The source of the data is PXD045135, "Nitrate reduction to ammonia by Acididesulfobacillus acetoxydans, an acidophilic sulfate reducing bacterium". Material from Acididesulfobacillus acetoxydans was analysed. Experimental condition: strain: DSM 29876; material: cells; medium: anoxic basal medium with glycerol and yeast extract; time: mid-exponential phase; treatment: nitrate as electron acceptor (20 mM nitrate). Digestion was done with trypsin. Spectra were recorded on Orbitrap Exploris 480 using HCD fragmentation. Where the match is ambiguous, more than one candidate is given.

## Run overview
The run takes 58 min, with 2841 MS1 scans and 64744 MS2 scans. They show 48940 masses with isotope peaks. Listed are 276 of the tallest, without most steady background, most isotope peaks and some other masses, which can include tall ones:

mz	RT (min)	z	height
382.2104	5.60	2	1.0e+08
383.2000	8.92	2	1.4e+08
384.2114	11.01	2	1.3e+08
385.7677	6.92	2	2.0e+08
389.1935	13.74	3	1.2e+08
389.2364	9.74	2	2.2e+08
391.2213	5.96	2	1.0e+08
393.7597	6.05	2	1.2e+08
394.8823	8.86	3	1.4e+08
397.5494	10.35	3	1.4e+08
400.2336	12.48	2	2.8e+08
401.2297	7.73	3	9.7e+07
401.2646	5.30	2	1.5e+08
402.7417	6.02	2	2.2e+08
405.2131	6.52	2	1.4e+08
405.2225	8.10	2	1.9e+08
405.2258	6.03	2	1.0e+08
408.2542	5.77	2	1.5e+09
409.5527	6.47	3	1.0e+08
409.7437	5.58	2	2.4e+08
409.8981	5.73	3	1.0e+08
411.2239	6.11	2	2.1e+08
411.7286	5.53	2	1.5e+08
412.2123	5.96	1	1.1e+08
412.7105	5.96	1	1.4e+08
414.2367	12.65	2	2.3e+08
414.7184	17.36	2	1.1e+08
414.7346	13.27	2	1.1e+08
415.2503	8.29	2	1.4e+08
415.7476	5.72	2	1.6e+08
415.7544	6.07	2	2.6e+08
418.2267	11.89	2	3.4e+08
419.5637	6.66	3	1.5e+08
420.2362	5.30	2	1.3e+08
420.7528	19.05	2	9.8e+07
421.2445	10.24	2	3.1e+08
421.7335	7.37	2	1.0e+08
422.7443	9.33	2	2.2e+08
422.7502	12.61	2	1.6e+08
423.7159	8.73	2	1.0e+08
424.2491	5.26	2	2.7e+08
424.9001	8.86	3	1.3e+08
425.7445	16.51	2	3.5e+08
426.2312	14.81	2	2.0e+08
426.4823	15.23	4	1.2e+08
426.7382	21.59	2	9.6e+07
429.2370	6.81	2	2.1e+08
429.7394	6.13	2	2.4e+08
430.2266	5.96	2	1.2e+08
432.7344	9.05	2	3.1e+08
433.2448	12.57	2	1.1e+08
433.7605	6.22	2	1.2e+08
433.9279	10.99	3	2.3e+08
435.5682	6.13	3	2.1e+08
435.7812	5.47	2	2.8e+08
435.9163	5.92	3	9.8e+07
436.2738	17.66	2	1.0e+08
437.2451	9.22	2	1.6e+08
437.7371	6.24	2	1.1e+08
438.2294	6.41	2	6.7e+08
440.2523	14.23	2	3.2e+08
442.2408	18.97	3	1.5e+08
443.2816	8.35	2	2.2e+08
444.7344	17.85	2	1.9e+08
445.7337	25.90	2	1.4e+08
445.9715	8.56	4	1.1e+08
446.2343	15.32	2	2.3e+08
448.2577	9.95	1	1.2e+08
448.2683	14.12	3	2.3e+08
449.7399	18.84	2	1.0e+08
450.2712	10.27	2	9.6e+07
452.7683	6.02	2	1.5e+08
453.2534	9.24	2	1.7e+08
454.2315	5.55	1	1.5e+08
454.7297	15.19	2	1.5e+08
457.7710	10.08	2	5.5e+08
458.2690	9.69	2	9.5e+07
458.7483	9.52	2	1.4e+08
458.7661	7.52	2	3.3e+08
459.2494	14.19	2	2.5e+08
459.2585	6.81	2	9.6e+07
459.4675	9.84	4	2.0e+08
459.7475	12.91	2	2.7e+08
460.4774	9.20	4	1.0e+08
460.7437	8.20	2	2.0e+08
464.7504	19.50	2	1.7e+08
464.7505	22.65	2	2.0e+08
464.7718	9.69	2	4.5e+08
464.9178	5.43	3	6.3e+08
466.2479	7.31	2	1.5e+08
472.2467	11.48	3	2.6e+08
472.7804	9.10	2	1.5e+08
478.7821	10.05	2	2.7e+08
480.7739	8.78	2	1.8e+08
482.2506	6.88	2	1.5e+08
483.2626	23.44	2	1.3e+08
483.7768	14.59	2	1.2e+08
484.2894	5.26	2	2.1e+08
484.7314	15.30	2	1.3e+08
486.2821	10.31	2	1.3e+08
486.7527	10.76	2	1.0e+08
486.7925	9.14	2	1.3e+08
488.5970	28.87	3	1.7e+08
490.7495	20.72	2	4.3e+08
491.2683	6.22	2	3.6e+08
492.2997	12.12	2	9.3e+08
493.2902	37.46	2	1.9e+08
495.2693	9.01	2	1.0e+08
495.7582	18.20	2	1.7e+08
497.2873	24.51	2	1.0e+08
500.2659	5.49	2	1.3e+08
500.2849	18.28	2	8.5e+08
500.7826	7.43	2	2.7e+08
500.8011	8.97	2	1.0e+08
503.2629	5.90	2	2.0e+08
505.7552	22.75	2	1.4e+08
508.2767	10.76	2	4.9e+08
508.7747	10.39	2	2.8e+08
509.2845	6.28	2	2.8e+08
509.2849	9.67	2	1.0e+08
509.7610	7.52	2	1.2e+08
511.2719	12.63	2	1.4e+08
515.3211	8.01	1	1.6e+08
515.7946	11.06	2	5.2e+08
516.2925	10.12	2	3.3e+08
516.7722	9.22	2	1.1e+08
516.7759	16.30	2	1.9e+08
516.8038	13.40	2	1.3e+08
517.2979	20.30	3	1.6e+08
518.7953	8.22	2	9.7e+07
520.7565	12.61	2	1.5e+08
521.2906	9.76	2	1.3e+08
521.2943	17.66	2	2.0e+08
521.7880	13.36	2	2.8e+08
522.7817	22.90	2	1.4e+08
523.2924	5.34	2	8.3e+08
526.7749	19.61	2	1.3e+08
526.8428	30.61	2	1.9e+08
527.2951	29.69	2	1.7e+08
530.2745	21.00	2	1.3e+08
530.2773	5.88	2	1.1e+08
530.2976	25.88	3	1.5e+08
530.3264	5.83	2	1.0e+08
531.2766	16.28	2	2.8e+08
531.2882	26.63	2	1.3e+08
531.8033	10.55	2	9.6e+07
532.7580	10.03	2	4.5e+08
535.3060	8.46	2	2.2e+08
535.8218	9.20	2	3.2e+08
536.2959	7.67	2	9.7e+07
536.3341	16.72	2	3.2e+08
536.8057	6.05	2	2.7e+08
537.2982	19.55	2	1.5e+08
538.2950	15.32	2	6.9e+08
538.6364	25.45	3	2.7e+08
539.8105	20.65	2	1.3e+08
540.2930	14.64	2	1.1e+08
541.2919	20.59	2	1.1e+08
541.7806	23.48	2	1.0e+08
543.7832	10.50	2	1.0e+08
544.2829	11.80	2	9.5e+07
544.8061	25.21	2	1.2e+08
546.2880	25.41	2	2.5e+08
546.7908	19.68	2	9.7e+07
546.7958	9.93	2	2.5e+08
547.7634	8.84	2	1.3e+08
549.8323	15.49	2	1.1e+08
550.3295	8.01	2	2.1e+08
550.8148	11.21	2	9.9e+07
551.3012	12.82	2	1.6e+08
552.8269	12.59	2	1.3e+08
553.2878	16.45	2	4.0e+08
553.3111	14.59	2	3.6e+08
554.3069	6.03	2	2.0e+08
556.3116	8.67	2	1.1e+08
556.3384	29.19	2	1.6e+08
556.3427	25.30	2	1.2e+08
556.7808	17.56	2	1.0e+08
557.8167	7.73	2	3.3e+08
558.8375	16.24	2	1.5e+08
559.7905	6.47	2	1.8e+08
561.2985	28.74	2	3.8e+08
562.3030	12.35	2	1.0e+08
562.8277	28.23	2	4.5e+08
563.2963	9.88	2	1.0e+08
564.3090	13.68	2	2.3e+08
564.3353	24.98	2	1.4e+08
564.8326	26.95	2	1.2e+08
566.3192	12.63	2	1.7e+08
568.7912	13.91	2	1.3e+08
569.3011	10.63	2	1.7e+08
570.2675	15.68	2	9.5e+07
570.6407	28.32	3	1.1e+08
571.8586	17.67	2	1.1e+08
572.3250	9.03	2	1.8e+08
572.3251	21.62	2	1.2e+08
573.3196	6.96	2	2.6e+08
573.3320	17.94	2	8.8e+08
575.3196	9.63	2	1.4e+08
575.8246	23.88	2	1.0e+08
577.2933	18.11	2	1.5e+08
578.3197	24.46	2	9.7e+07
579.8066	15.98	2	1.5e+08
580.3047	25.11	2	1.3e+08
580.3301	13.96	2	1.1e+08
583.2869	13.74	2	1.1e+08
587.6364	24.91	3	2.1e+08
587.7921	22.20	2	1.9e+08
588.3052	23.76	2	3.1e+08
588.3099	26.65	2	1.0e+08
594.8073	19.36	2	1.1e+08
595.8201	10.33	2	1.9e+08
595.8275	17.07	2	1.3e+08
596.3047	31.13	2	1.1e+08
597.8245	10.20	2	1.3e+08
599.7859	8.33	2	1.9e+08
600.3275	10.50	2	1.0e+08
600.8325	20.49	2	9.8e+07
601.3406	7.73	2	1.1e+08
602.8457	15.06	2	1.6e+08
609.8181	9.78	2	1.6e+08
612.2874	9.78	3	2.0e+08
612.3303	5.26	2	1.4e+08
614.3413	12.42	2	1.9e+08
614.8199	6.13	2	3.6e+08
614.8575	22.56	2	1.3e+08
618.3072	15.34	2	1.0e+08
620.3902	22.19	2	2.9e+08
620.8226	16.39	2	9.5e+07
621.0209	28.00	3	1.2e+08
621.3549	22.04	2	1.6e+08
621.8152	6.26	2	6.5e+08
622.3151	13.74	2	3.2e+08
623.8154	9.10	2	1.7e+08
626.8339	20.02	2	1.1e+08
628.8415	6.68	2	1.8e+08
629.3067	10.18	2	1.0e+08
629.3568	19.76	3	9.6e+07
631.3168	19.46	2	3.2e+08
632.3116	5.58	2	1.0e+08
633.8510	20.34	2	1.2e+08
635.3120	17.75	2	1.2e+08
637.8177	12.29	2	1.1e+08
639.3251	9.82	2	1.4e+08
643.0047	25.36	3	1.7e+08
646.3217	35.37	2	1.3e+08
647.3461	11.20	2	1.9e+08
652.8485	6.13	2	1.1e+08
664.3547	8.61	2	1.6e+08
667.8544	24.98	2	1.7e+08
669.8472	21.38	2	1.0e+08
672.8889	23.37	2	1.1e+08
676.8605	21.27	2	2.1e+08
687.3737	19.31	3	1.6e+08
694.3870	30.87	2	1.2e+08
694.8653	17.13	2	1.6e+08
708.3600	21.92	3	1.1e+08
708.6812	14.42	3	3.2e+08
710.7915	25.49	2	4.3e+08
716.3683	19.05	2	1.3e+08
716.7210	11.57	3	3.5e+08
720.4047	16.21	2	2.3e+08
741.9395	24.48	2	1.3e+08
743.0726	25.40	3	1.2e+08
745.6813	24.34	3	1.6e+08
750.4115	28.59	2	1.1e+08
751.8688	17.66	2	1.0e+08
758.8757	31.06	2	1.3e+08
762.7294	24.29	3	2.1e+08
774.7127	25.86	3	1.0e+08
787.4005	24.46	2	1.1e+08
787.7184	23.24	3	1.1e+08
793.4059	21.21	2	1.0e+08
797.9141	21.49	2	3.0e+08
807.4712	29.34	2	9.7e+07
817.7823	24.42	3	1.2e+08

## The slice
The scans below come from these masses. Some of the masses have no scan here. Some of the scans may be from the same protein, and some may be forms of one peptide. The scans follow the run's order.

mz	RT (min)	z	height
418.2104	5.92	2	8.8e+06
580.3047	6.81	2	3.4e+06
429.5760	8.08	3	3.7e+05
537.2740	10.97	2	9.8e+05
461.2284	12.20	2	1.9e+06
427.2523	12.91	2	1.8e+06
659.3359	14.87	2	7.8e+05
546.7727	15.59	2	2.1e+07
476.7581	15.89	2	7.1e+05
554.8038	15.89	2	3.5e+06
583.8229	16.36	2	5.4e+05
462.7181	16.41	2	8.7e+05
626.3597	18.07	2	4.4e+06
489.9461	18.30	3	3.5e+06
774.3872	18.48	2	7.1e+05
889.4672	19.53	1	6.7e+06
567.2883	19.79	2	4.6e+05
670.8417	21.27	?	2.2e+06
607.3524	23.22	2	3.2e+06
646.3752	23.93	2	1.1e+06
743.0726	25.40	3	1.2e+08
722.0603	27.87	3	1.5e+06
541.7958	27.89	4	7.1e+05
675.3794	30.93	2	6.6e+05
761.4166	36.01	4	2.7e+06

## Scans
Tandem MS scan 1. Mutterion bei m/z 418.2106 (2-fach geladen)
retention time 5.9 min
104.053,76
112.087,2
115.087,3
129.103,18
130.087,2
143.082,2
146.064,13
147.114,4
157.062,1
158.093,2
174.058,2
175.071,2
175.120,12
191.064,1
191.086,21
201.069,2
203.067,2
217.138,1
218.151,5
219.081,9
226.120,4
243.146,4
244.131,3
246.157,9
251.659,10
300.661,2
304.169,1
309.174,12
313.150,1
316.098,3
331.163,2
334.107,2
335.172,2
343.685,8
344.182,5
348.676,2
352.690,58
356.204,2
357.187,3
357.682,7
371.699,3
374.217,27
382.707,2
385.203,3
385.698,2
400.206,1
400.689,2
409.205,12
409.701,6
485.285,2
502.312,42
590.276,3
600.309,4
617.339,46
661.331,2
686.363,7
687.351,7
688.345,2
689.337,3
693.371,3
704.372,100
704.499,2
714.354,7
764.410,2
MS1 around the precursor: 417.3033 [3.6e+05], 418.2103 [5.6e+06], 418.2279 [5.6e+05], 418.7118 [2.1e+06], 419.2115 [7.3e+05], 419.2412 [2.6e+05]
Peptide candidates:
#1 MSDKQAR	secure
Protein: Small ribosomal subunit protein uS8 (rpsH, A0A8S0Y202)
Matched peaks: {"y6": 704.372, "immonium M": 104.053, "y6++": 352.690, "y5": 617.339, "y4": 502.312, "y3": 374.217, "a2": 191.086, "y5++": 309.174, "prec-H2O++": 409.205, "y1": 175.120, "y4++": 251.659, "y2": 246.157, "b2": 219.081, "y6-H2O++": 343.685, "y6-NH3": 687.351, "y6-H2O": 686.363, "prec-NH3++": 409.701, "y4-NH3++": 243.146, "y5-NH3": 600.309, "internal-DK": 244.131, "y3-NH3": 357.187, "b3-H2O": 316.098, "b3": 334.107, "immonium R-NH3": 112.087, "y4-NH3": 485.285, "y3-H2O": 356.204, "internal-SDK": 331.163, "y1-NH3": 158.093, "y5-NH3++": 300.661, "internal-SD": 203.067, "b2-H2O": 201.069, "internal-SD-CO": 175.071, "internal-SDK-H2O": 313.150}

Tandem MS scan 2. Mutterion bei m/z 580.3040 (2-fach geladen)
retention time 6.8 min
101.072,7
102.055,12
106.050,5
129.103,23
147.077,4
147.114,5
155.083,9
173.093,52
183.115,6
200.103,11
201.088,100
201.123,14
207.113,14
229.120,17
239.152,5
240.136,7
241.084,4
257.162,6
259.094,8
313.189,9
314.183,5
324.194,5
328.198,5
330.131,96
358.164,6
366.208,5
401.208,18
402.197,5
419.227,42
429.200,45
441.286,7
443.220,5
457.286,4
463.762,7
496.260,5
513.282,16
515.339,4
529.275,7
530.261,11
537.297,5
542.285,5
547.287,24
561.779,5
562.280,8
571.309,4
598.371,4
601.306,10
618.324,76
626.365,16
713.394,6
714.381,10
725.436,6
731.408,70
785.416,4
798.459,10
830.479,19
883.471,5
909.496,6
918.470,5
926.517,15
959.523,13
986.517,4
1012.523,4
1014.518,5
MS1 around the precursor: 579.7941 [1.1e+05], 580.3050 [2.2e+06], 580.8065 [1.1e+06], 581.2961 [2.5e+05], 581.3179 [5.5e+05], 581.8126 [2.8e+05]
Peptide candidates:
#1 AEEVIAQKGQS	secure
Protein: Fructose-like phosphotransferase enzyme IIB component 2 (DEACI_0755, A0A8S0Y1Y5)
Matched peaks: {"b2": 201.088, "b3": 330.131, "y6": 618.324, "y7": 731.408, "a2": 173.093, "b4": 429.200, "y4": 419.227, "y5": 547.287, "y8": 830.479, "a4": 401.208, "internal-EV": 229.120, "internal-EV-CO": 201.123, "y9": 959.523, "immonium E": 102.055, "y5-NH3": 530.261, "internal-AQ": 200.103, "y7-NH3": 714.381, "internal-IAQ": 313.189, "internal-EE": 259.094, "y5-H2O": 529.275, "immonium Q": 101.072, "internal-IAQK": 441.286, "internal-EEV": 358.164, "internal-QK": 257.162, "y7-H2O": 713.394, "internal-QKG": 314.183, "y1": 106.050, "b5": 542.285, "internal-AQK": 328.198, "y4-NH3": 402.197, "y7++": 366.208, "internal-EE-H2O": 241.084}

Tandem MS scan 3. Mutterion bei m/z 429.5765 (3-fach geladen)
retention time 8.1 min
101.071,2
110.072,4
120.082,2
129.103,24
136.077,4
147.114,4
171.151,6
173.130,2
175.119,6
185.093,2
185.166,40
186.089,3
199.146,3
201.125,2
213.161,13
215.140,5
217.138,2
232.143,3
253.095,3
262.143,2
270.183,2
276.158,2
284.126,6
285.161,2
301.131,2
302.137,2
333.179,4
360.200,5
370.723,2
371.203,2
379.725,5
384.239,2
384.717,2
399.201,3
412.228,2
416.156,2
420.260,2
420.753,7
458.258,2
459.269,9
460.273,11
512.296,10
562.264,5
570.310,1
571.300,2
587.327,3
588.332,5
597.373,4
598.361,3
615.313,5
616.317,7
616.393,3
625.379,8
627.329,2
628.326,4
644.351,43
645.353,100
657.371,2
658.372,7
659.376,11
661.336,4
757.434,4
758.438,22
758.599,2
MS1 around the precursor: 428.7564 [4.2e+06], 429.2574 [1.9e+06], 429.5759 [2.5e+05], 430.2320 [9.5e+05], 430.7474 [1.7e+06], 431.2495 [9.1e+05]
Peptide candidates:
#1 IRNAGLVYHDK as its M+1 isotope	probable
Protein: Small ribosomal subunit protein uS8 (rpsH, A0A8S0Y202)
Matched peaks: {"y1-H2O": 129.103, "b5": 512.296, "b6": 625.379, "y4": 562.264, "y5": 661.336, "y1": 147.114, "immonium H": 110.072, "immonium Y": 136.077, "y3": 399.201, "y2": 262.143, "b3": 384.239, "b10++": 570.310}

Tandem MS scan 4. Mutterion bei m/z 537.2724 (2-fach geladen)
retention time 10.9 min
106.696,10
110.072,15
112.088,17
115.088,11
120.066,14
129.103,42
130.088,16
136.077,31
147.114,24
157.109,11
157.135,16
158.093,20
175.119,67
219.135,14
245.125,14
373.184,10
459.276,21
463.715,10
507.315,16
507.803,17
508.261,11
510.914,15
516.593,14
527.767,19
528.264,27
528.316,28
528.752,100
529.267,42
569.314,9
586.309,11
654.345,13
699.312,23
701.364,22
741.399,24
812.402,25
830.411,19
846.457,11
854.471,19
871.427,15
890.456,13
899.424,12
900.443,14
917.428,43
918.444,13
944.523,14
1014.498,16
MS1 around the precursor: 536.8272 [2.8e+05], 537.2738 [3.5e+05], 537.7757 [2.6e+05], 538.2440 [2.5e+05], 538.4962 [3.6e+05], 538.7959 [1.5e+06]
Peptide candidates:
#1 RSEYYLSR	secure
Protein: Methyltransferase domain protein (DEACI_2052, A0A8S0XD67)
Matched peaks: {"prec-NH3++": 528.752, "y1": 175.119, "y7": 917.428, "immonium Y": 136.077, "prec-H2O++": 528.264, "b6": 812.402, "b5": 699.312, "y5": 701.364, "y1-NH3": 158.093, "y6": 830.411, "immonium R-NH3": 112.088, "y2-NH3": 245.125, "b7": 899.424, "y1-H2O": 157.109, "b3": 373.184}

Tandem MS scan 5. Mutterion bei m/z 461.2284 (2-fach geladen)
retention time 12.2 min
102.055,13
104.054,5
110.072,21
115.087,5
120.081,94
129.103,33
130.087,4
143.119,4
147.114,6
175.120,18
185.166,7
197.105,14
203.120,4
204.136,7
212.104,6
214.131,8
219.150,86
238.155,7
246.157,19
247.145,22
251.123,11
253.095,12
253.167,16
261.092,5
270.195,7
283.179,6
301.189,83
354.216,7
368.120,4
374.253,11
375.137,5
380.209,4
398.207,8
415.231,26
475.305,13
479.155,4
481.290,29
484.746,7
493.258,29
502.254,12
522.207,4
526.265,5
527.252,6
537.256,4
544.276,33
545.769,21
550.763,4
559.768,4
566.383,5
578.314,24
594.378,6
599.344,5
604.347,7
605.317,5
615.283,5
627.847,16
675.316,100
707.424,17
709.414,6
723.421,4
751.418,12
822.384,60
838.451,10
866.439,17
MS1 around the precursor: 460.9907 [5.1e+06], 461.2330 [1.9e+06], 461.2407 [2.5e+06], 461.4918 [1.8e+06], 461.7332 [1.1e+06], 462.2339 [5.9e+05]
Peptide candidates:
#1 VFMENPGK	secure
Protein: Stage 0 sporulation protein A homolog (DEACI_2843, A0A8S0X633)
Matched peaks: {"y6": 675.316, "immonium F": 120.081, "a2": 219.150, "y3": 301.189, "y7": 822.384, "y1-H2O": 129.103, "y5": 544.276, "y4": 415.231, "b2": 247.145, "immonium E": 102.055, "y4-NH3": 398.207, "y2": 204.136, "internal-NP": 212.104, "y1": 147.114, "y5-NH3": 527.252, "y3-H2O": 283.179, "internal-MEN": 375.137, "y5-H2O": 526.265, "immonium M": 104.054, "internal-ME": 261.092, "internal-FMEN": 522.207, "y1-NH3": 130.087}
Further peaks fit a co-eluting peptide: LRPNIEDHDFETKAR (4+, m/z 460.99): y1 175.120, y2 246.157, b2 270.195, y3 374.253, b4 481.290, b5 594.378, y5 604.347, b6 723.421, y6 751.418, b7 838.451, y7 866.439

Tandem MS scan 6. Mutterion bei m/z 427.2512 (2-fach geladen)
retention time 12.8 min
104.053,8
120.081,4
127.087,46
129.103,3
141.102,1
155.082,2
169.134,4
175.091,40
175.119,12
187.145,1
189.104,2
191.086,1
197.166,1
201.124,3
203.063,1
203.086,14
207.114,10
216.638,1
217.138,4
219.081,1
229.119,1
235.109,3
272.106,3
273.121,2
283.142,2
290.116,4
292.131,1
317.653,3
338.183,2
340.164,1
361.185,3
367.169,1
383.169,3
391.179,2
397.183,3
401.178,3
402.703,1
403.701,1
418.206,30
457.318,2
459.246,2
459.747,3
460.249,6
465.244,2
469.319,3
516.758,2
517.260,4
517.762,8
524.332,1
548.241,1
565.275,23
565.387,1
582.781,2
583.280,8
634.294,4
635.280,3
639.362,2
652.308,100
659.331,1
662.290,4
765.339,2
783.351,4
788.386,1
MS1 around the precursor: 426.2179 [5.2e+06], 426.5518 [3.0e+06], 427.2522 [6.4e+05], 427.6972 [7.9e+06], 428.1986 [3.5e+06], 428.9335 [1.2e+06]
Peptide candidates:
#1 TLDVHIR	probable
Protein: Stage 0 sporulation protein A homolog (DEACI_2843, A0A8S0X633)
Matched peaks: {"y1": 175.119, "y5": 639.362, "a2": 187.145, "y4": 524.332}
Further peaks fit a co-eluting peptide: AMSFGADR (2+, m/z 427.70): b2 203.086, b3 290.116, y3 361.185, y4 418.206, y5 565.275, y6 652.308, y7 783.351

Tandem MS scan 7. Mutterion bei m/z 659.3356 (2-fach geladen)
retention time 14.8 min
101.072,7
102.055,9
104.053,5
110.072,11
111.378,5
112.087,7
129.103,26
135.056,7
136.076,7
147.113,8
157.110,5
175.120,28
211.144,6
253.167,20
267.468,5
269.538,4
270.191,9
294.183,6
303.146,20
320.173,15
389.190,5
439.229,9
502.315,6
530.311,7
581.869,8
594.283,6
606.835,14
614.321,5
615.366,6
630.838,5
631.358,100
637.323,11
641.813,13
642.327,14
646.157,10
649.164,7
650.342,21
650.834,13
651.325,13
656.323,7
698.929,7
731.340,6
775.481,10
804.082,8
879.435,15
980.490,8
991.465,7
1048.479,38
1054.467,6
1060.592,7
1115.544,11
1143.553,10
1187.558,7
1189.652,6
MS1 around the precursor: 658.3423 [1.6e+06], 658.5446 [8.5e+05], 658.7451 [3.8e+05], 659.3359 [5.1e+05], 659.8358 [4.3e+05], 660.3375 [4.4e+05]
Peptide candidates:
#1 LRGPYYETYR	secure
Protein: Looped-hinge helix DNA binding domain, AbrB (DEACI_1299, A0A8S0XB15)
Matched peaks: {"y8": 1048.479, "y1": 175.120, "b2-NH3": 253.167, "b7": 879.435, "y2-H2O": 320.173, "b9": 1143.553, "y3": 439.229, "b2": 270.191, "immonium E": 102.055, "b8": 980.490, "immonium Y": 136.076, "immonium R-NH3": 112.087, "y7": 991.465, "y9-NH3": 1187.558, "y9-NH3++": 594.283, "y5": 731.340, "y1-H2O": 157.110}

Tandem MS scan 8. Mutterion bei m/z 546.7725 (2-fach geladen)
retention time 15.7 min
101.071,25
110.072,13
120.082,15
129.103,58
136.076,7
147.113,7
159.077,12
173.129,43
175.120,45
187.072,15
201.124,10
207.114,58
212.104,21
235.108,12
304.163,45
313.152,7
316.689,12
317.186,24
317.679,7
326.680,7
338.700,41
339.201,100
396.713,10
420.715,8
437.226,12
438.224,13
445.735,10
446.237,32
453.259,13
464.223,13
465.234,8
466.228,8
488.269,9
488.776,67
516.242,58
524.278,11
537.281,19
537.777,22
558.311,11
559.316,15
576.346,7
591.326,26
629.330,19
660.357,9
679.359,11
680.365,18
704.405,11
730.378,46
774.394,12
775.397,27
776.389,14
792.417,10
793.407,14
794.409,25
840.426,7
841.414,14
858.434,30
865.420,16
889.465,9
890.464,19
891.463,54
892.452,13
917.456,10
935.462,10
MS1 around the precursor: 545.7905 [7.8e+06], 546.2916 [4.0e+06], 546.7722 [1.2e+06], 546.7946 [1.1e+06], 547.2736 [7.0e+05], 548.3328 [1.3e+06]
Peptide candidates:
#1 SFQTIPDER	secure
Protein: ABC-2 family transporter protein (DEACI_0715, A0A8S0XAL4)
Matched peaks: {"a2": 207.114, "y4": 516.242, "y6": 730.378, "y2": 304.163, "y1": 175.120, "y7": 858.434, "immonium Q": 101.071, "y5": 629.330, "immonium F": 120.082, "y7-NH3": 841.414, "b4": 464.223, "b2": 235.108, "y7-H2O++": 420.715, "y7-H2O": 840.426}

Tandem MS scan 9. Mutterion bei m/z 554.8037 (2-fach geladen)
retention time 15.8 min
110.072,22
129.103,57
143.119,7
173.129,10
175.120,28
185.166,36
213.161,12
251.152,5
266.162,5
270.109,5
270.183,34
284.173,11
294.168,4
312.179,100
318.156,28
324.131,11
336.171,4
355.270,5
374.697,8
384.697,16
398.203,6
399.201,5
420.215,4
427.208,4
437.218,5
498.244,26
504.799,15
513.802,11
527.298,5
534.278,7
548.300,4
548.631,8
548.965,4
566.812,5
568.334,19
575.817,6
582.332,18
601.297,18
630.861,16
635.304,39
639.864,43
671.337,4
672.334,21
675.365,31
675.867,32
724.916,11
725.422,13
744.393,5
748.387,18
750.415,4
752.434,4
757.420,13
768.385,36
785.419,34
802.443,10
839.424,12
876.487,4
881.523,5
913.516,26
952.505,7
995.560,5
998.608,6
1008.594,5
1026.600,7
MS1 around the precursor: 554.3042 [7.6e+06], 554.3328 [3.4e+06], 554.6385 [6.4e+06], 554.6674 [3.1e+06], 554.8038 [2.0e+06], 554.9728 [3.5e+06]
Peptide candidates:
#1 GVIAPHIMDR	secure
Protein: Methyltransferase domain protein (DEACI_2052, A0A8S0XD67)
Matched peaks: {"a2": 129.103, "y6": 768.385, "b3": 270.183, "y1": 175.120, "immonium H": 110.072, "y6++": 384.697, "y7": 839.424, "y8": 952.505, "y4": 534.278, "y5++": 336.171, "y7++": 420.215, "y5": 671.337}
Further peaks fit a co-eluting peptide: SLREDALKLHADHR (3+, m/z 554.30): y2 312.179, y3 427.208, y4 498.244, b5 601.297, y5 635.304, b6 672.334, y6 748.387, b7 785.419, y7 876.487, b8 913.516, b9 1026.600

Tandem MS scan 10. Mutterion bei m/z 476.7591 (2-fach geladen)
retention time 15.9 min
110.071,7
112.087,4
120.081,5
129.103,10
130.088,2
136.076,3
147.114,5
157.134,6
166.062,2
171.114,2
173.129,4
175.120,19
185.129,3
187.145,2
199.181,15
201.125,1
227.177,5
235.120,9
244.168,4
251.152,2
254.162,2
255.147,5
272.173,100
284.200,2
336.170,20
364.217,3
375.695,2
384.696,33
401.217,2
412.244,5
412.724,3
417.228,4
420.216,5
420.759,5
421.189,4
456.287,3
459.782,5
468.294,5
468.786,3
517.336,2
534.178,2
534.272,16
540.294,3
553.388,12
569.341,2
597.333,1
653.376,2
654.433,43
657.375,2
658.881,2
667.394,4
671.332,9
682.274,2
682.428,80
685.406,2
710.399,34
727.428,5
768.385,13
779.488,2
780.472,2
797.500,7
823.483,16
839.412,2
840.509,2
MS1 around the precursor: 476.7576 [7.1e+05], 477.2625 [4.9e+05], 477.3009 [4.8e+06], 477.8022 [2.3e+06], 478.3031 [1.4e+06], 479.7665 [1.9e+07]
Compared with scan 9, this peptide measures about 156.09 Da lighter. The two peak together, so the shorter may have broken off the longer in the ion source. Shared peaks include scan 9's y1, y4, y5, y5++, y6, y6++ and y7++.
Peptide candidates:
#1 IAPHIMDR	secure
Protein: Methyltransferase domain protein (DEACI_2052, A0A8S0XD67)
Matched peaks: {"y6++": 384.696, "y5++": 336.170, "y1": 175.120, "y4": 534.272, "y6": 768.385, "y5": 671.332, "immonium H": 110.071, "a2": 157.134, "y7++": 420.216, "y3": 421.189, "immonium R-NH3": 112.087, "b2": 185.129, "y6-H2O++": 375.695}

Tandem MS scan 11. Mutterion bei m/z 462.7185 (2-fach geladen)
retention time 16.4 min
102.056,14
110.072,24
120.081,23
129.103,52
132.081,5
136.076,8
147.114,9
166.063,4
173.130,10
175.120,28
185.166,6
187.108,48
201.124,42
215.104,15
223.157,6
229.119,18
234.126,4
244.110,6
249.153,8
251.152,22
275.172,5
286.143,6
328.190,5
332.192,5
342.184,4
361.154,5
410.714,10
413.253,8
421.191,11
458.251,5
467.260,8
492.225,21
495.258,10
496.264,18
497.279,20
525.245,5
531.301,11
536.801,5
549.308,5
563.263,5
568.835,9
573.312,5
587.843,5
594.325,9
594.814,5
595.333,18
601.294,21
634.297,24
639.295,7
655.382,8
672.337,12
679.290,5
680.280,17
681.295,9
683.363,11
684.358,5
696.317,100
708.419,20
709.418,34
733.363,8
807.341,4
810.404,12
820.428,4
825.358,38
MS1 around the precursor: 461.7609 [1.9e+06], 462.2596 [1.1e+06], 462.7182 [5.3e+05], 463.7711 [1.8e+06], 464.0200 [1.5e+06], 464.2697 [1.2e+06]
Peptide candidates:
#1 VEGFAMDR	secure
Protein: Cytidylyltransferase (DEACI_2066, A0A8S0WI83)
Matched peaks: {"y6": 696.317, "a2": 201.124, "y7": 825.358, "y1": 175.120, "immonium F": 120.081, "y4": 492.225, "b2": 229.119, "immonium E": 102.056, "y3": 421.191, "y5": 639.295, "b3": 286.143, "y6-NH3": 679.290, "y7-H2O": 807.341}
Further peaks fit a co-eluting peptide: DVLVYGGAK (2+, m/z 461.26): y1 147.114, b2 215.104, y3 275.172, b3 328.190, y4 332.192, y5 495.258, y6 594.325

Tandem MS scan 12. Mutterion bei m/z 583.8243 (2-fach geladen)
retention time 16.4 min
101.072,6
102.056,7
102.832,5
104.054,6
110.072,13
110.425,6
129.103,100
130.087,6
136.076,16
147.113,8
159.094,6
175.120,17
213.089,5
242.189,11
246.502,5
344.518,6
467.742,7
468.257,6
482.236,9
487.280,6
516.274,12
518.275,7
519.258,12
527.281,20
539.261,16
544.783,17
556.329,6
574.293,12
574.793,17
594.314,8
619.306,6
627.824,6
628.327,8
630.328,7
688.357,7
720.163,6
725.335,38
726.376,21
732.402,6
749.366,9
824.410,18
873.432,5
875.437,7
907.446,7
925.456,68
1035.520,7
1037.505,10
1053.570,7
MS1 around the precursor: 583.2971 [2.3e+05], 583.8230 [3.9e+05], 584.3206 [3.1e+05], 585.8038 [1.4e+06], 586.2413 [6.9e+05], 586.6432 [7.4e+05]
Peptide candidates:
#1 IKTVWGSGYR	secure
Protein: Stage 0 sporulation protein A homolog (DEACI_2843, A0A8S0X633)
Matched peaks: {"y8": 925.456, "y6": 725.335, "y9++": 527.281, "y7": 824.410, "y1": 175.120, "y5": 539.261, "immonium Y": 136.076, "b2": 242.189, "y4": 482.236, "y8-H2O": 907.446, "y9-H2O++": 518.275, "immonium W": 159.094}

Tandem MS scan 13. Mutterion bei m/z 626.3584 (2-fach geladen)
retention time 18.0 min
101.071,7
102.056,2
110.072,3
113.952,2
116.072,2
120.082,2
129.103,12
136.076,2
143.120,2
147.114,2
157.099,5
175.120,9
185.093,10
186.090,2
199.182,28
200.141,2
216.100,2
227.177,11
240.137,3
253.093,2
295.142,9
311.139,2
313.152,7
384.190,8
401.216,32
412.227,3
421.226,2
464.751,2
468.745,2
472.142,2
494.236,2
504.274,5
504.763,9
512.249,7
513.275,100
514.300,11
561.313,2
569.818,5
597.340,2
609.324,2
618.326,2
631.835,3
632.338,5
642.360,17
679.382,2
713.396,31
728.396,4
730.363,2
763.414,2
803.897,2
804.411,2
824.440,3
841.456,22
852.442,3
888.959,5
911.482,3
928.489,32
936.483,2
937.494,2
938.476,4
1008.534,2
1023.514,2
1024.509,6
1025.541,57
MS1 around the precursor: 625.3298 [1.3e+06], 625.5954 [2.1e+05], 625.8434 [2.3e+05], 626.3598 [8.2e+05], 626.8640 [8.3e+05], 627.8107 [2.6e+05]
Peptide candidates:
#1 LLPSQAQIPER	secure
Protein: endopeptidase La (DEACI_0412, A0A8S0WL26)
Matched peaks: {"y9++": 513.275, "y9": 1025.541, "y8": 928.489, "y3": 401.216, "y6": 713.396, "a2": 199.182, "y7": 841.456, "y5": 642.360, "y4": 514.300, "b2": 227.177, "internal-PS": 185.093, "internal-PSQ-H2O": 295.142, "y1": 175.120, "y9-NH3++": 504.763, "y3-NH3": 384.190, "immonium Q": 101.071, "internal-PSQ": 313.152, "internal-PSQAQ": 512.249, "internal-PS-CO": 157.099, "y10++": 569.818, "y9-H2O++": 504.274, "y7-H2O++": 412.227, "internal-SQ": 216.100, "y8++": 464.751, "immonium E": 102.056}

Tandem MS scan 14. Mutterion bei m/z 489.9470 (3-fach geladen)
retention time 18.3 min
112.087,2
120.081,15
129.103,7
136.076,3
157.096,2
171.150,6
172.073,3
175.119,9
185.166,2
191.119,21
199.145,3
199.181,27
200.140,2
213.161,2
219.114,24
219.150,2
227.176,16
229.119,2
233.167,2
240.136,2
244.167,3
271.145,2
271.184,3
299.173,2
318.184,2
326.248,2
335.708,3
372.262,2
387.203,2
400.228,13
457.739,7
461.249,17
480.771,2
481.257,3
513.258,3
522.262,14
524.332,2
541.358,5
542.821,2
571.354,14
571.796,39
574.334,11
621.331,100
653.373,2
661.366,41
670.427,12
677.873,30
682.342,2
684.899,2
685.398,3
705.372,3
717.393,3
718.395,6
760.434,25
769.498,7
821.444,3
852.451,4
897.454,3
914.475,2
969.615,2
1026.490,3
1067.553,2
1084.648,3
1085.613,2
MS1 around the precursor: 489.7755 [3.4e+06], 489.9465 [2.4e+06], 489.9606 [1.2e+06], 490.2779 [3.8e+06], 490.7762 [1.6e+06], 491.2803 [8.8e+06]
Peptide candidates:
#1 ILVVEDEEPIRR	secure
Protein: Stage 0 sporulation protein A homolog (DEACI_2843, A0A8S0X633)
Matched peaks: {"y10++": 621.331, "y9++": 571.796, "y11++": 677.873, "a2": 199.181, "b2": 227.176, "y8++": 522.262, "y6++": 400.228, "y1": 175.119, "y7++": 457.739, "internal-VV-CO": 171.150, "y4": 541.358, "y4++": 271.184, "internal-VV": 199.145, "y8-H2O++": 513.258, "y8-NH3": 1026.490, "y5++": 335.708, "y7-NH3": 897.454, "y4-NH3": 524.332, "internal-LV": 213.161, "internal-LV-CO": 185.166, "b3": 326.248, "internal-VE": 229.119, "y7": 914.475, "y5-NH3": 653.373, "immonium R-NH3": 112.087}
Further peaks fit a co-eluting peptide: VGNLDSIVVAQKPK (3+, m/z 489.96): b2 157.096, y2 244.167, y3 372.262, y6 670.427, y7 769.498, y9 969.615, y10 1084.648

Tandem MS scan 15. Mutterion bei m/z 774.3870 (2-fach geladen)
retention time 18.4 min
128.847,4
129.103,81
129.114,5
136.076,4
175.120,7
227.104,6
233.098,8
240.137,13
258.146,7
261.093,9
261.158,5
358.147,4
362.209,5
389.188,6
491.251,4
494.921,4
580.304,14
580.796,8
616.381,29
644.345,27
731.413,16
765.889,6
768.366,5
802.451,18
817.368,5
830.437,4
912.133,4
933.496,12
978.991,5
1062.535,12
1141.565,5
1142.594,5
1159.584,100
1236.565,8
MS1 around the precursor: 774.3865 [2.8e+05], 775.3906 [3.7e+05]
Peptide candidates:
#1 MEKPEMAN[Deamidated]SLGAIR	secure
Protein: Asp23 family, cell envelope-related function (DEACI_2502, A0A8S0X617)
Matched peaks: {"y11": 1159.584, "y6": 616.381, "y12++": 644.345, "y8": 802.451, "y7": 731.413, "y11++": 580.304, "internal-EK-H2O": 240.137, "y9": 933.496, "y10": 1062.535, "b2": 261.093, "a2": 233.098, "internal-EK": 258.146, "y1": 175.120, "b3": 389.188, "internal-PE": 227.104, "b7": 817.368, "y11-H2O": 1141.565, "immonium R": 129.114, "internal-PEM": 358.147}

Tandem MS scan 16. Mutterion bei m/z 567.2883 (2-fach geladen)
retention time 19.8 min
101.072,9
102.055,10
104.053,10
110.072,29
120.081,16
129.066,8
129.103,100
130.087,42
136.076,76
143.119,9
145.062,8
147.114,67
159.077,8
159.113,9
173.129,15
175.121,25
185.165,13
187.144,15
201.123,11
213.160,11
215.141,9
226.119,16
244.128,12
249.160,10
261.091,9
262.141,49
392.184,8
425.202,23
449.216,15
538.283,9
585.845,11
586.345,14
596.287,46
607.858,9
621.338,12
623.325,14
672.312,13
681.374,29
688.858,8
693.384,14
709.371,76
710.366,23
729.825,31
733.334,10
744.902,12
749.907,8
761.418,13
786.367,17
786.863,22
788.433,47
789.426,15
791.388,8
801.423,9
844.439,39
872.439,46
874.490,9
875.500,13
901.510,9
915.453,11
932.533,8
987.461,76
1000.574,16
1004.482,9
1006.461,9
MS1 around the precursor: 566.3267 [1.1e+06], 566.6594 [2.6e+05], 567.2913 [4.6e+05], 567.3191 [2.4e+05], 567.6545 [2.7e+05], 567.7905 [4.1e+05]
Peptide candidates:
#1 RYEFLYDK	secure
Protein: Methyltransferase domain protein (DEACI_2052, A0A8S0XD67)
Matched peaks: {"y1-H2O": 129.103, "b5": 709.371, "immonium Y": 136.076, "b7": 987.461, "y1": 147.114, "y2": 262.141, "b4": 596.287, "b6": 872.439, "y1-NH3": 130.087, "a6": 844.439, "a5": 681.374, "y3": 425.202, "immonium F": 120.081, "b3": 449.216, "y2-H2O": 244.128, "immonium E": 102.055, "y4": 538.283, "internal-LYD": 392.184}

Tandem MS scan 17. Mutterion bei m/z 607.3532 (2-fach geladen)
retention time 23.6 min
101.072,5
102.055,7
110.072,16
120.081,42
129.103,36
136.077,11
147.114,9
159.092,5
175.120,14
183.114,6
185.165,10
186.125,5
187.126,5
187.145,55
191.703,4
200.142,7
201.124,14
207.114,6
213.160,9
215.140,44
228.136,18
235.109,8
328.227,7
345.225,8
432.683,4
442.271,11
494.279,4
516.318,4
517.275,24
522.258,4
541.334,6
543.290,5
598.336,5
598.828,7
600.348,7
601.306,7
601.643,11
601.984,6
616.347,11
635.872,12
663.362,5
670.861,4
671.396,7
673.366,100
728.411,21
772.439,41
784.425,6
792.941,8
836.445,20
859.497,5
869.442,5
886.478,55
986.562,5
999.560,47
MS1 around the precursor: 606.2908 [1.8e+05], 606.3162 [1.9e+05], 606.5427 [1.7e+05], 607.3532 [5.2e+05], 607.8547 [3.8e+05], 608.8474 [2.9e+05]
Peptide candidates:
#1 TIINVGVGDAVR	secure
Protein: Fructose-like phosphotransferase enzyme IIB component 2 (DEACI_0755, A0A8S0Y1Y5)
Matched peaks: {"y7": 673.366, "a2": 187.145, "y9": 886.478, "y10": 999.560, "b2": 215.140, "y8": 772.439, "y5": 517.275, "internal-IN": 228.136, "y1": 175.120, "y6": 616.347, "b4": 442.271, "y3": 345.225, "prec-NH3++": 598.828, "b3": 328.227, "internal-IN-CO": 200.142, "b5": 541.334, "y9-NH3": 869.442, "prec-H2O++": 598.336}

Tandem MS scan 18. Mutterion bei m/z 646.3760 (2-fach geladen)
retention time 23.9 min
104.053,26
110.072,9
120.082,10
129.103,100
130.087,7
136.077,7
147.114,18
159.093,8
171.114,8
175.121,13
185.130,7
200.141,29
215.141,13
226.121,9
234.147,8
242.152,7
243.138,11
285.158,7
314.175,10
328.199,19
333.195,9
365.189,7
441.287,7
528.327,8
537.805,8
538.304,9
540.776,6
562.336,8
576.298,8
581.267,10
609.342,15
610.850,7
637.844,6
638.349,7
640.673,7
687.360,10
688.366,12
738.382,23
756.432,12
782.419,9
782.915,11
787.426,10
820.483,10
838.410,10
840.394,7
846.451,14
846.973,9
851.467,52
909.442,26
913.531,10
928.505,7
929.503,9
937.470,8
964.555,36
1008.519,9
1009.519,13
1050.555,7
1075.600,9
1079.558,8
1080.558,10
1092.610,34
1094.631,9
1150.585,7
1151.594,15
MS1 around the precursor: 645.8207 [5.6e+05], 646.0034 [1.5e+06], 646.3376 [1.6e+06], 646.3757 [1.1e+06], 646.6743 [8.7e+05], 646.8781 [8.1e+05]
Peptide candidates:
#1 AKQILETVFSR	secure
Protein: Methyltransferase domain protein (DEACI_2052, A0A8S0XD67)
Matched peaks: {"y7": 851.467, "y8": 964.555, "y9": 1092.610, "b2": 200.141, "y6": 738.382, "b3": 328.199, "y5": 609.342, "y1": 175.121, "immonium F": 120.082, "y9-NH3": 1075.600, "y9-NH3++": 538.304, "y9-H2O++": 537.805, "b4": 441.287, "y10++": 610.850}
Further peaks fit a co-eluting peptide: MNKAELVAAVAEKTDMSK (3+, m/z 646.00): y1 147.114, y2 234.147, y3 365.189, y5 581.267, y8 909.442, y11 1150.585

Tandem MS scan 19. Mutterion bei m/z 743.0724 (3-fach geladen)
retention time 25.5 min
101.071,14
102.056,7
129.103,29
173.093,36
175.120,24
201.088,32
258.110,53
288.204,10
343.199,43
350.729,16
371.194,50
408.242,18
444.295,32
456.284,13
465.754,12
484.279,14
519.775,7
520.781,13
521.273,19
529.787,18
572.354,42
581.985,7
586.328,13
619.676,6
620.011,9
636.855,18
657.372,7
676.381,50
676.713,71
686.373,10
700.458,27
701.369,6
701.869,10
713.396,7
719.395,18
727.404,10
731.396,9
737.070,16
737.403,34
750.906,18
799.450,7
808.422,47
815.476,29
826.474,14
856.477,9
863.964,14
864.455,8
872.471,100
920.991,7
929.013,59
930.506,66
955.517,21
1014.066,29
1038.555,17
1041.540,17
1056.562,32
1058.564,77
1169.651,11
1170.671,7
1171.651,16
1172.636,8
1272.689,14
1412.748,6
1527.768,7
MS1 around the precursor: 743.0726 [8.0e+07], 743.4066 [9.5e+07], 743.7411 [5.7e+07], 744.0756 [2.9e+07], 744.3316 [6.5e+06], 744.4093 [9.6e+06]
Peptide candidates:
#1 AEGLIKDVETIQDDKQGVIR	secure
Protein: Small ribosomal subunit protein uS8 (rpsH, A0A8S0Y202)
Matched peaks: {"y15++": 872.471, "y9": 1058.564, "y18+++ iso1": 676.713, "y8": 930.506, "y16++": 929.013, "b3": 258.110, "y18+++": 676.381, "b4": 371.194, "y14++": 808.422, "a4": 343.199, "y5": 572.354, "a2": 173.093, "prec-NH3+++": 737.403, "y4": 444.295, "b10": 1056.562, "b2": 201.088, "y7": 815.476, "y18++": 1014.066, "y1": 175.120, "b9": 955.517, "y9-NH3++": 521.273, "y9++": 529.787, "y11++": 636.855, "y19+++": 719.395, "y7++": 408.242, "y13++": 750.906, "y9-NH3": 1041.540, "b10-H2O": 1038.555, "y6++": 350.729, "prec-H2O+++": 737.070, "y10": 1171.651, "b8": 826.474, "immonium Q": 101.071, "b5": 484.279, "y15-NH3++": 863.964, "y11": 1272.689, "y10++": 586.328, "a5": 456.284, "y9-H2O++": 520.781, "y8++": 465.754, "b11": 1169.651, "y2": 288.204, "b7": 727.404, "y12++ iso1": 701.869, "b10-H2O++": 519.775, "immonium E": 102.056, "b14": 1527.768, "y17+++": 657.372, "b13": 1412.748, "y12++": 701.369}

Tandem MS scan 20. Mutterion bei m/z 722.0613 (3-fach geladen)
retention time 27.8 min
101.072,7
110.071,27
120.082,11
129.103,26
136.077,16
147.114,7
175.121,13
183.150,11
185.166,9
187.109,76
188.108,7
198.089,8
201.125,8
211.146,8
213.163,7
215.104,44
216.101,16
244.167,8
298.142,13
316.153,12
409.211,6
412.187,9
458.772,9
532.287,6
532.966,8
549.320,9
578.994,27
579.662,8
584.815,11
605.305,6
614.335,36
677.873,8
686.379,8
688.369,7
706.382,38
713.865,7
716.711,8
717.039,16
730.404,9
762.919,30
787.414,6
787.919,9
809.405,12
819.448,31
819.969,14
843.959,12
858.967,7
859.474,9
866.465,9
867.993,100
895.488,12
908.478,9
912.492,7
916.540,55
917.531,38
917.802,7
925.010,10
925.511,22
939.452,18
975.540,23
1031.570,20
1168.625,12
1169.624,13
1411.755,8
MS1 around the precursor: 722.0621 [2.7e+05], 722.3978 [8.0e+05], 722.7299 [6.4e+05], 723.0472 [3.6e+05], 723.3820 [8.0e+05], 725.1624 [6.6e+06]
Peptide candidates:
#1 DVTNPLLGSVHDPIFQGAKR	secure
Protein: endopeptidase La (DEACI_0412, A0A8S0WL26)
Matched peaks: {"y16++": 867.993, "a2": 187.109, "y8": 916.540, "b2": 215.104, "y13++": 706.382, "internal-PIFQGA": 614.335, "y14++": 762.919, "immonium H": 110.071, "y18++": 975.540, "y17++ iso1": 925.511, "y9": 1031.570, "internal-TN": 216.101, "y1": 175.121, "y10 iso1": 1169.624, "b3-H2O": 298.142, "y10": 1168.625, "b3": 316.153, "immonium F": 120.082, "y10++": 584.815, "internal-PL-CO": 183.150, "y17++": 925.010, "b4-H2O": 412.187, "y8++": 458.772, "y16-NH3++": 859.474, "y12++": 677.873, "internal-PL": 211.146, "y13": 1411.755, "internal-TN-H2O": 198.089, "internal-VT": 201.125, "immonium Q": 101.072}

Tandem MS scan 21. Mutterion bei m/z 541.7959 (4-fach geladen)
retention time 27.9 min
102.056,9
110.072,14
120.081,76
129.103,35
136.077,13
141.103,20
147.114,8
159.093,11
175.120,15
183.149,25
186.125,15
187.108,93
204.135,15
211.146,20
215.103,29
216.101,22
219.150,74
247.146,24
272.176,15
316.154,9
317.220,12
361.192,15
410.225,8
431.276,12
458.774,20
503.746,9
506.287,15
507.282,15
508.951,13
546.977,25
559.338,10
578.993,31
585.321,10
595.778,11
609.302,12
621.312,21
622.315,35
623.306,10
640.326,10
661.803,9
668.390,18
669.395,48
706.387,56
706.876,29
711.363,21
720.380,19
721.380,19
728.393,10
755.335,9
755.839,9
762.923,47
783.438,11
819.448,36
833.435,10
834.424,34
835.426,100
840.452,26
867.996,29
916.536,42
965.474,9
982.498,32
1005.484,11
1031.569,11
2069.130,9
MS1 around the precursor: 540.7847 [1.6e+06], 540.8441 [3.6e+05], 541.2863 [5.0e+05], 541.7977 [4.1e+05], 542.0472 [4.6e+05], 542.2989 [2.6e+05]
Same neutral mass as scan 20, in a different charge state and at about the same time. The peaks in common include that scan's b2, b3, y1, y8, y8++, y9, y14++ and y16++.
Peptide candidates:
#1 DVTNPLLGSVHDPIFQGAKR	secure
Protein: endopeptidase La (DEACI_0412, A0A8S0WL26)
Matched peaks: {"a2": 187.108, "immonium F": 120.081, "y6": 706.387, "y14++": 762.923, "y8": 916.536, "y15++": 819.448, "b6-H2O": 622.315, "y16+++": 578.993, "b2": 215.103, "y16++": 867.996, "internal-PL-CO": 183.149, "internal-TN": 216.101, "y8++": 458.774, "internal-PL": 211.146, "b14-NH3++": 721.380, "y9-H2O++": 507.282, "y1": 175.120, "immonium H": 110.072, "y14+++": 508.951, "y4": 431.276, "y9": 1031.569, "b6-NH3": 623.306, "b6": 640.326, "y5": 559.338, "b3": 316.154}

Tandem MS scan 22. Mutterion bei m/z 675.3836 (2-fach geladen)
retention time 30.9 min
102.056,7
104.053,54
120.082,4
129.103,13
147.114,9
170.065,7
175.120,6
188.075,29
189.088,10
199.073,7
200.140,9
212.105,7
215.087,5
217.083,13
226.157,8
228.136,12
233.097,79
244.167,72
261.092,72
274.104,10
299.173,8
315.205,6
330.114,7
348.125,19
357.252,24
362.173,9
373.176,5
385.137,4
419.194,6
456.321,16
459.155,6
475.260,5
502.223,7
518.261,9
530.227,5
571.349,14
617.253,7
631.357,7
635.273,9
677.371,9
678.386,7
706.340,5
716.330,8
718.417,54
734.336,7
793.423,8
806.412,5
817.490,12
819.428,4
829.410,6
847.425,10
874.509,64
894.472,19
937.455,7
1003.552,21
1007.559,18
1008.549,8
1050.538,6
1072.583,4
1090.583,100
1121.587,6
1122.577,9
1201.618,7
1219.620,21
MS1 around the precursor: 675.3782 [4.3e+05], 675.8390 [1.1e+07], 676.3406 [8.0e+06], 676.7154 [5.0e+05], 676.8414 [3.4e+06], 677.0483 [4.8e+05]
Peptide candidates:
#1 ATGILTDAYGLVR	probable
Protein: endopeptidase La (DEACI_0412, A0A8S0WL26)
Matched peaks: {"y8": 894.472, "y9": 1007.559, "y7": 793.423, "y6": 678.386, "b3-H2O": 212.105, "y1": 175.120}
Further peaks fit a co-eluting peptide: MESEGVFDVLPK (2+, m/z 675.84): y1 147.114, y2 244.167, b2 261.092, b3 348.125, y3 357.252, y4 456.321, y5 571.349, y6 718.417, y7 817.490, y8 874.509, y9 1003.552, y10 1090.583, y11 1219.620

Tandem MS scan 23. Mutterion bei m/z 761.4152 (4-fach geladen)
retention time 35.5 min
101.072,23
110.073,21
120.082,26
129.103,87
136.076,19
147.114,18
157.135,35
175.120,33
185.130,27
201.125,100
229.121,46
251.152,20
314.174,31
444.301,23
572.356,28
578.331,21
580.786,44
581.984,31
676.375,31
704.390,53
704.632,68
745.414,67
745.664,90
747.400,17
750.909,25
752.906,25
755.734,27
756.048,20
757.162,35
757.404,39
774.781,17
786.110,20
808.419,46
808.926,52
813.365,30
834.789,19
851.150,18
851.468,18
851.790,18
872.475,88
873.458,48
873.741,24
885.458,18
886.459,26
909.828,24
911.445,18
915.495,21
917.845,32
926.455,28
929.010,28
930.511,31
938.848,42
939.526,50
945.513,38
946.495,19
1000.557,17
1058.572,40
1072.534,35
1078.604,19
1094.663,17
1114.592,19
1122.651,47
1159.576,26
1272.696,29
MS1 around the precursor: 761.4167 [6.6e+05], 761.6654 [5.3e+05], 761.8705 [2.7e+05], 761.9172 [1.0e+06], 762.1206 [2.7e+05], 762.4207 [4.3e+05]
Compared with scan 19, the neutral mass is about 815.44 Da heavier. Recurring here: that scan's y8, y9, y11, y13++, y14++, y15++, y16++ and y18+++.
Peptide candidates:
#1 DIAQLM[Oxidation]KAEGLIKDVETIQDDKQGVIR	secure
Protein: Small ribosomal subunit protein uS8 (rpsH, A0A8S0Y202)
Matched peaks: {"a2": 201.125, "prec-CH4SO++++ iso1": 745.664, "y15++": 872.475, "prec-CH4SO++++": 745.414, "y25++++": 704.390, "y14++ iso1": 808.926, "y14++": 808.419, "b2": 229.121, "y25+++": 938.848, "y9": 1058.572, "prec-NH3++++": 757.162, "y1": 175.120, "y8": 930.511, "y18+++": 676.375, "y15+++": 581.984, "y11": 1272.696, "y5": 572.356, "y16++": 929.010, "y13++": 750.909, "immonium Q": 101.072, "y4": 444.301, "y22+++": 834.789, "b20++": 1114.592, "y19++": 1078.604}

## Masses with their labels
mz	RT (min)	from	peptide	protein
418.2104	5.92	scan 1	MSDKQAR	rpsH
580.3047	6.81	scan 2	AEEVIAQKGQS	Fructose-like phosphotransferase enzyme IIB component 2 (A0A8S0Y1Y5)
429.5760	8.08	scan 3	IRNAGLVYHDK as its M+1 isotope	rpsH
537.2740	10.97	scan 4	RSEYYLSR	Methyltransferase domain protein (A0A8S0XD67)
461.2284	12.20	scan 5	VFMENPGK	Stage 0 sporulation protein A homolog (A0A8S0X633)
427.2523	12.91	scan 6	TLDVHIR	Stage 0 sporulation protein A homolog (A0A8S0X633)
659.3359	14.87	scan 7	LRGPYYETYR	Looped-hinge helix DNA binding domain, AbrB (A0A8S0XB15)
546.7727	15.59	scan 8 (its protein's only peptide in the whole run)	SFQTIPDER	ABC-2 family transporter protein (A0A8S0XAL4) (rests on one peptide)
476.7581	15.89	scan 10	IAPHIMDR	Methyltransferase domain protein (A0A8S0XD67)
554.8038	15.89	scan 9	GVIAPHIMDR	Methyltransferase domain protein (A0A8S0XD67)
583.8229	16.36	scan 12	IKTVWGSGYR	Stage 0 sporulation protein A homolog (A0A8S0X633)
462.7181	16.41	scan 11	VEGFAMDR	Cytidylyltransferase (A0A8S0WI83)
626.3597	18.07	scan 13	LLPSQAQIPER	endopeptidase La (A0A8S0WL26)
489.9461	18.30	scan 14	ILVVEDEEPIRR	Stage 0 sporulation protein A homolog (A0A8S0X633)
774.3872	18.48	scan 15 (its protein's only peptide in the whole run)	MEKPEMAN[Deamidated]SLGAIR	Asp23 family, cell envelope-related function (A0A8S0X617) (rests on one peptide)
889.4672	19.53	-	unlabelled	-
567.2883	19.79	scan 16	RYEFLYDK	Methyltransferase domain protein (A0A8S0XD67)
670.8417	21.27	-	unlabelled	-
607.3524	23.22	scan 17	TIINVGVGDAVR	Fructose-like phosphotransferase enzyme IIB component 2 (A0A8S0Y1Y5)
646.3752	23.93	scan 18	AKQILETVFSR	Methyltransferase domain protein (A0A8S0XD67)
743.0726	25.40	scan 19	AEGLIKDVETIQDDKQGVIR	rpsH
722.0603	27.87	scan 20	DVTNPLLGSVHDPIFQGAKR	endopeptidase La (A0A8S0WL26)
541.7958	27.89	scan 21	DVTNPLLGSVHDPIFQGAKR	endopeptidase La (A0A8S0WL26)
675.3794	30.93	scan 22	ATGILTDAYGLVR	endopeptidase La (A0A8S0WL26)
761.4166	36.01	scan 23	DIAQLM[Oxidation]KAEGLIKDVETIQDDKQGVIR	rpsH

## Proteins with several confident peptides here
- Scans 1, 3, 19 and 23: 4 peptides of Small ribosomal subunit protein uS8 (rpsH, A0A8S0Y202). These scans cover residues 14-24, 35-61 and 113-119 of its 132 residues.
- Scans 2 and 17: 2 peptides of Fructose-like phosphotransferase enzyme IIB component 2 (DEACI_0755, A0A8S0Y1Y5). These scans cover residues 77-88 and 97-107 of its 107 residues.
- Scans 4, 9, 10, 16 and 18: 5 peptides of Methyltransferase domain protein (DEACI_2052, A0A8S0XD67). These scans cover residues 18-27, 339-346, 371-381 and 605-612 of its 652 residues.
- Scans 5, 6, 12 and 14: 4 peptides of Stage 0 sporulation protein A homolog (DEACI_2843, A0A8S0X633). These scans cover residues 8-19, 167-174, 196-202 and 218-227 of its 232 residues.
- Scans 13, 20, 21 and 22: 3 peptides of endopeptidase La (DEACI_0412, A0A8S0WL26). These scans cover residues 78-88, 246-265 and 410-422 of its 629 residues.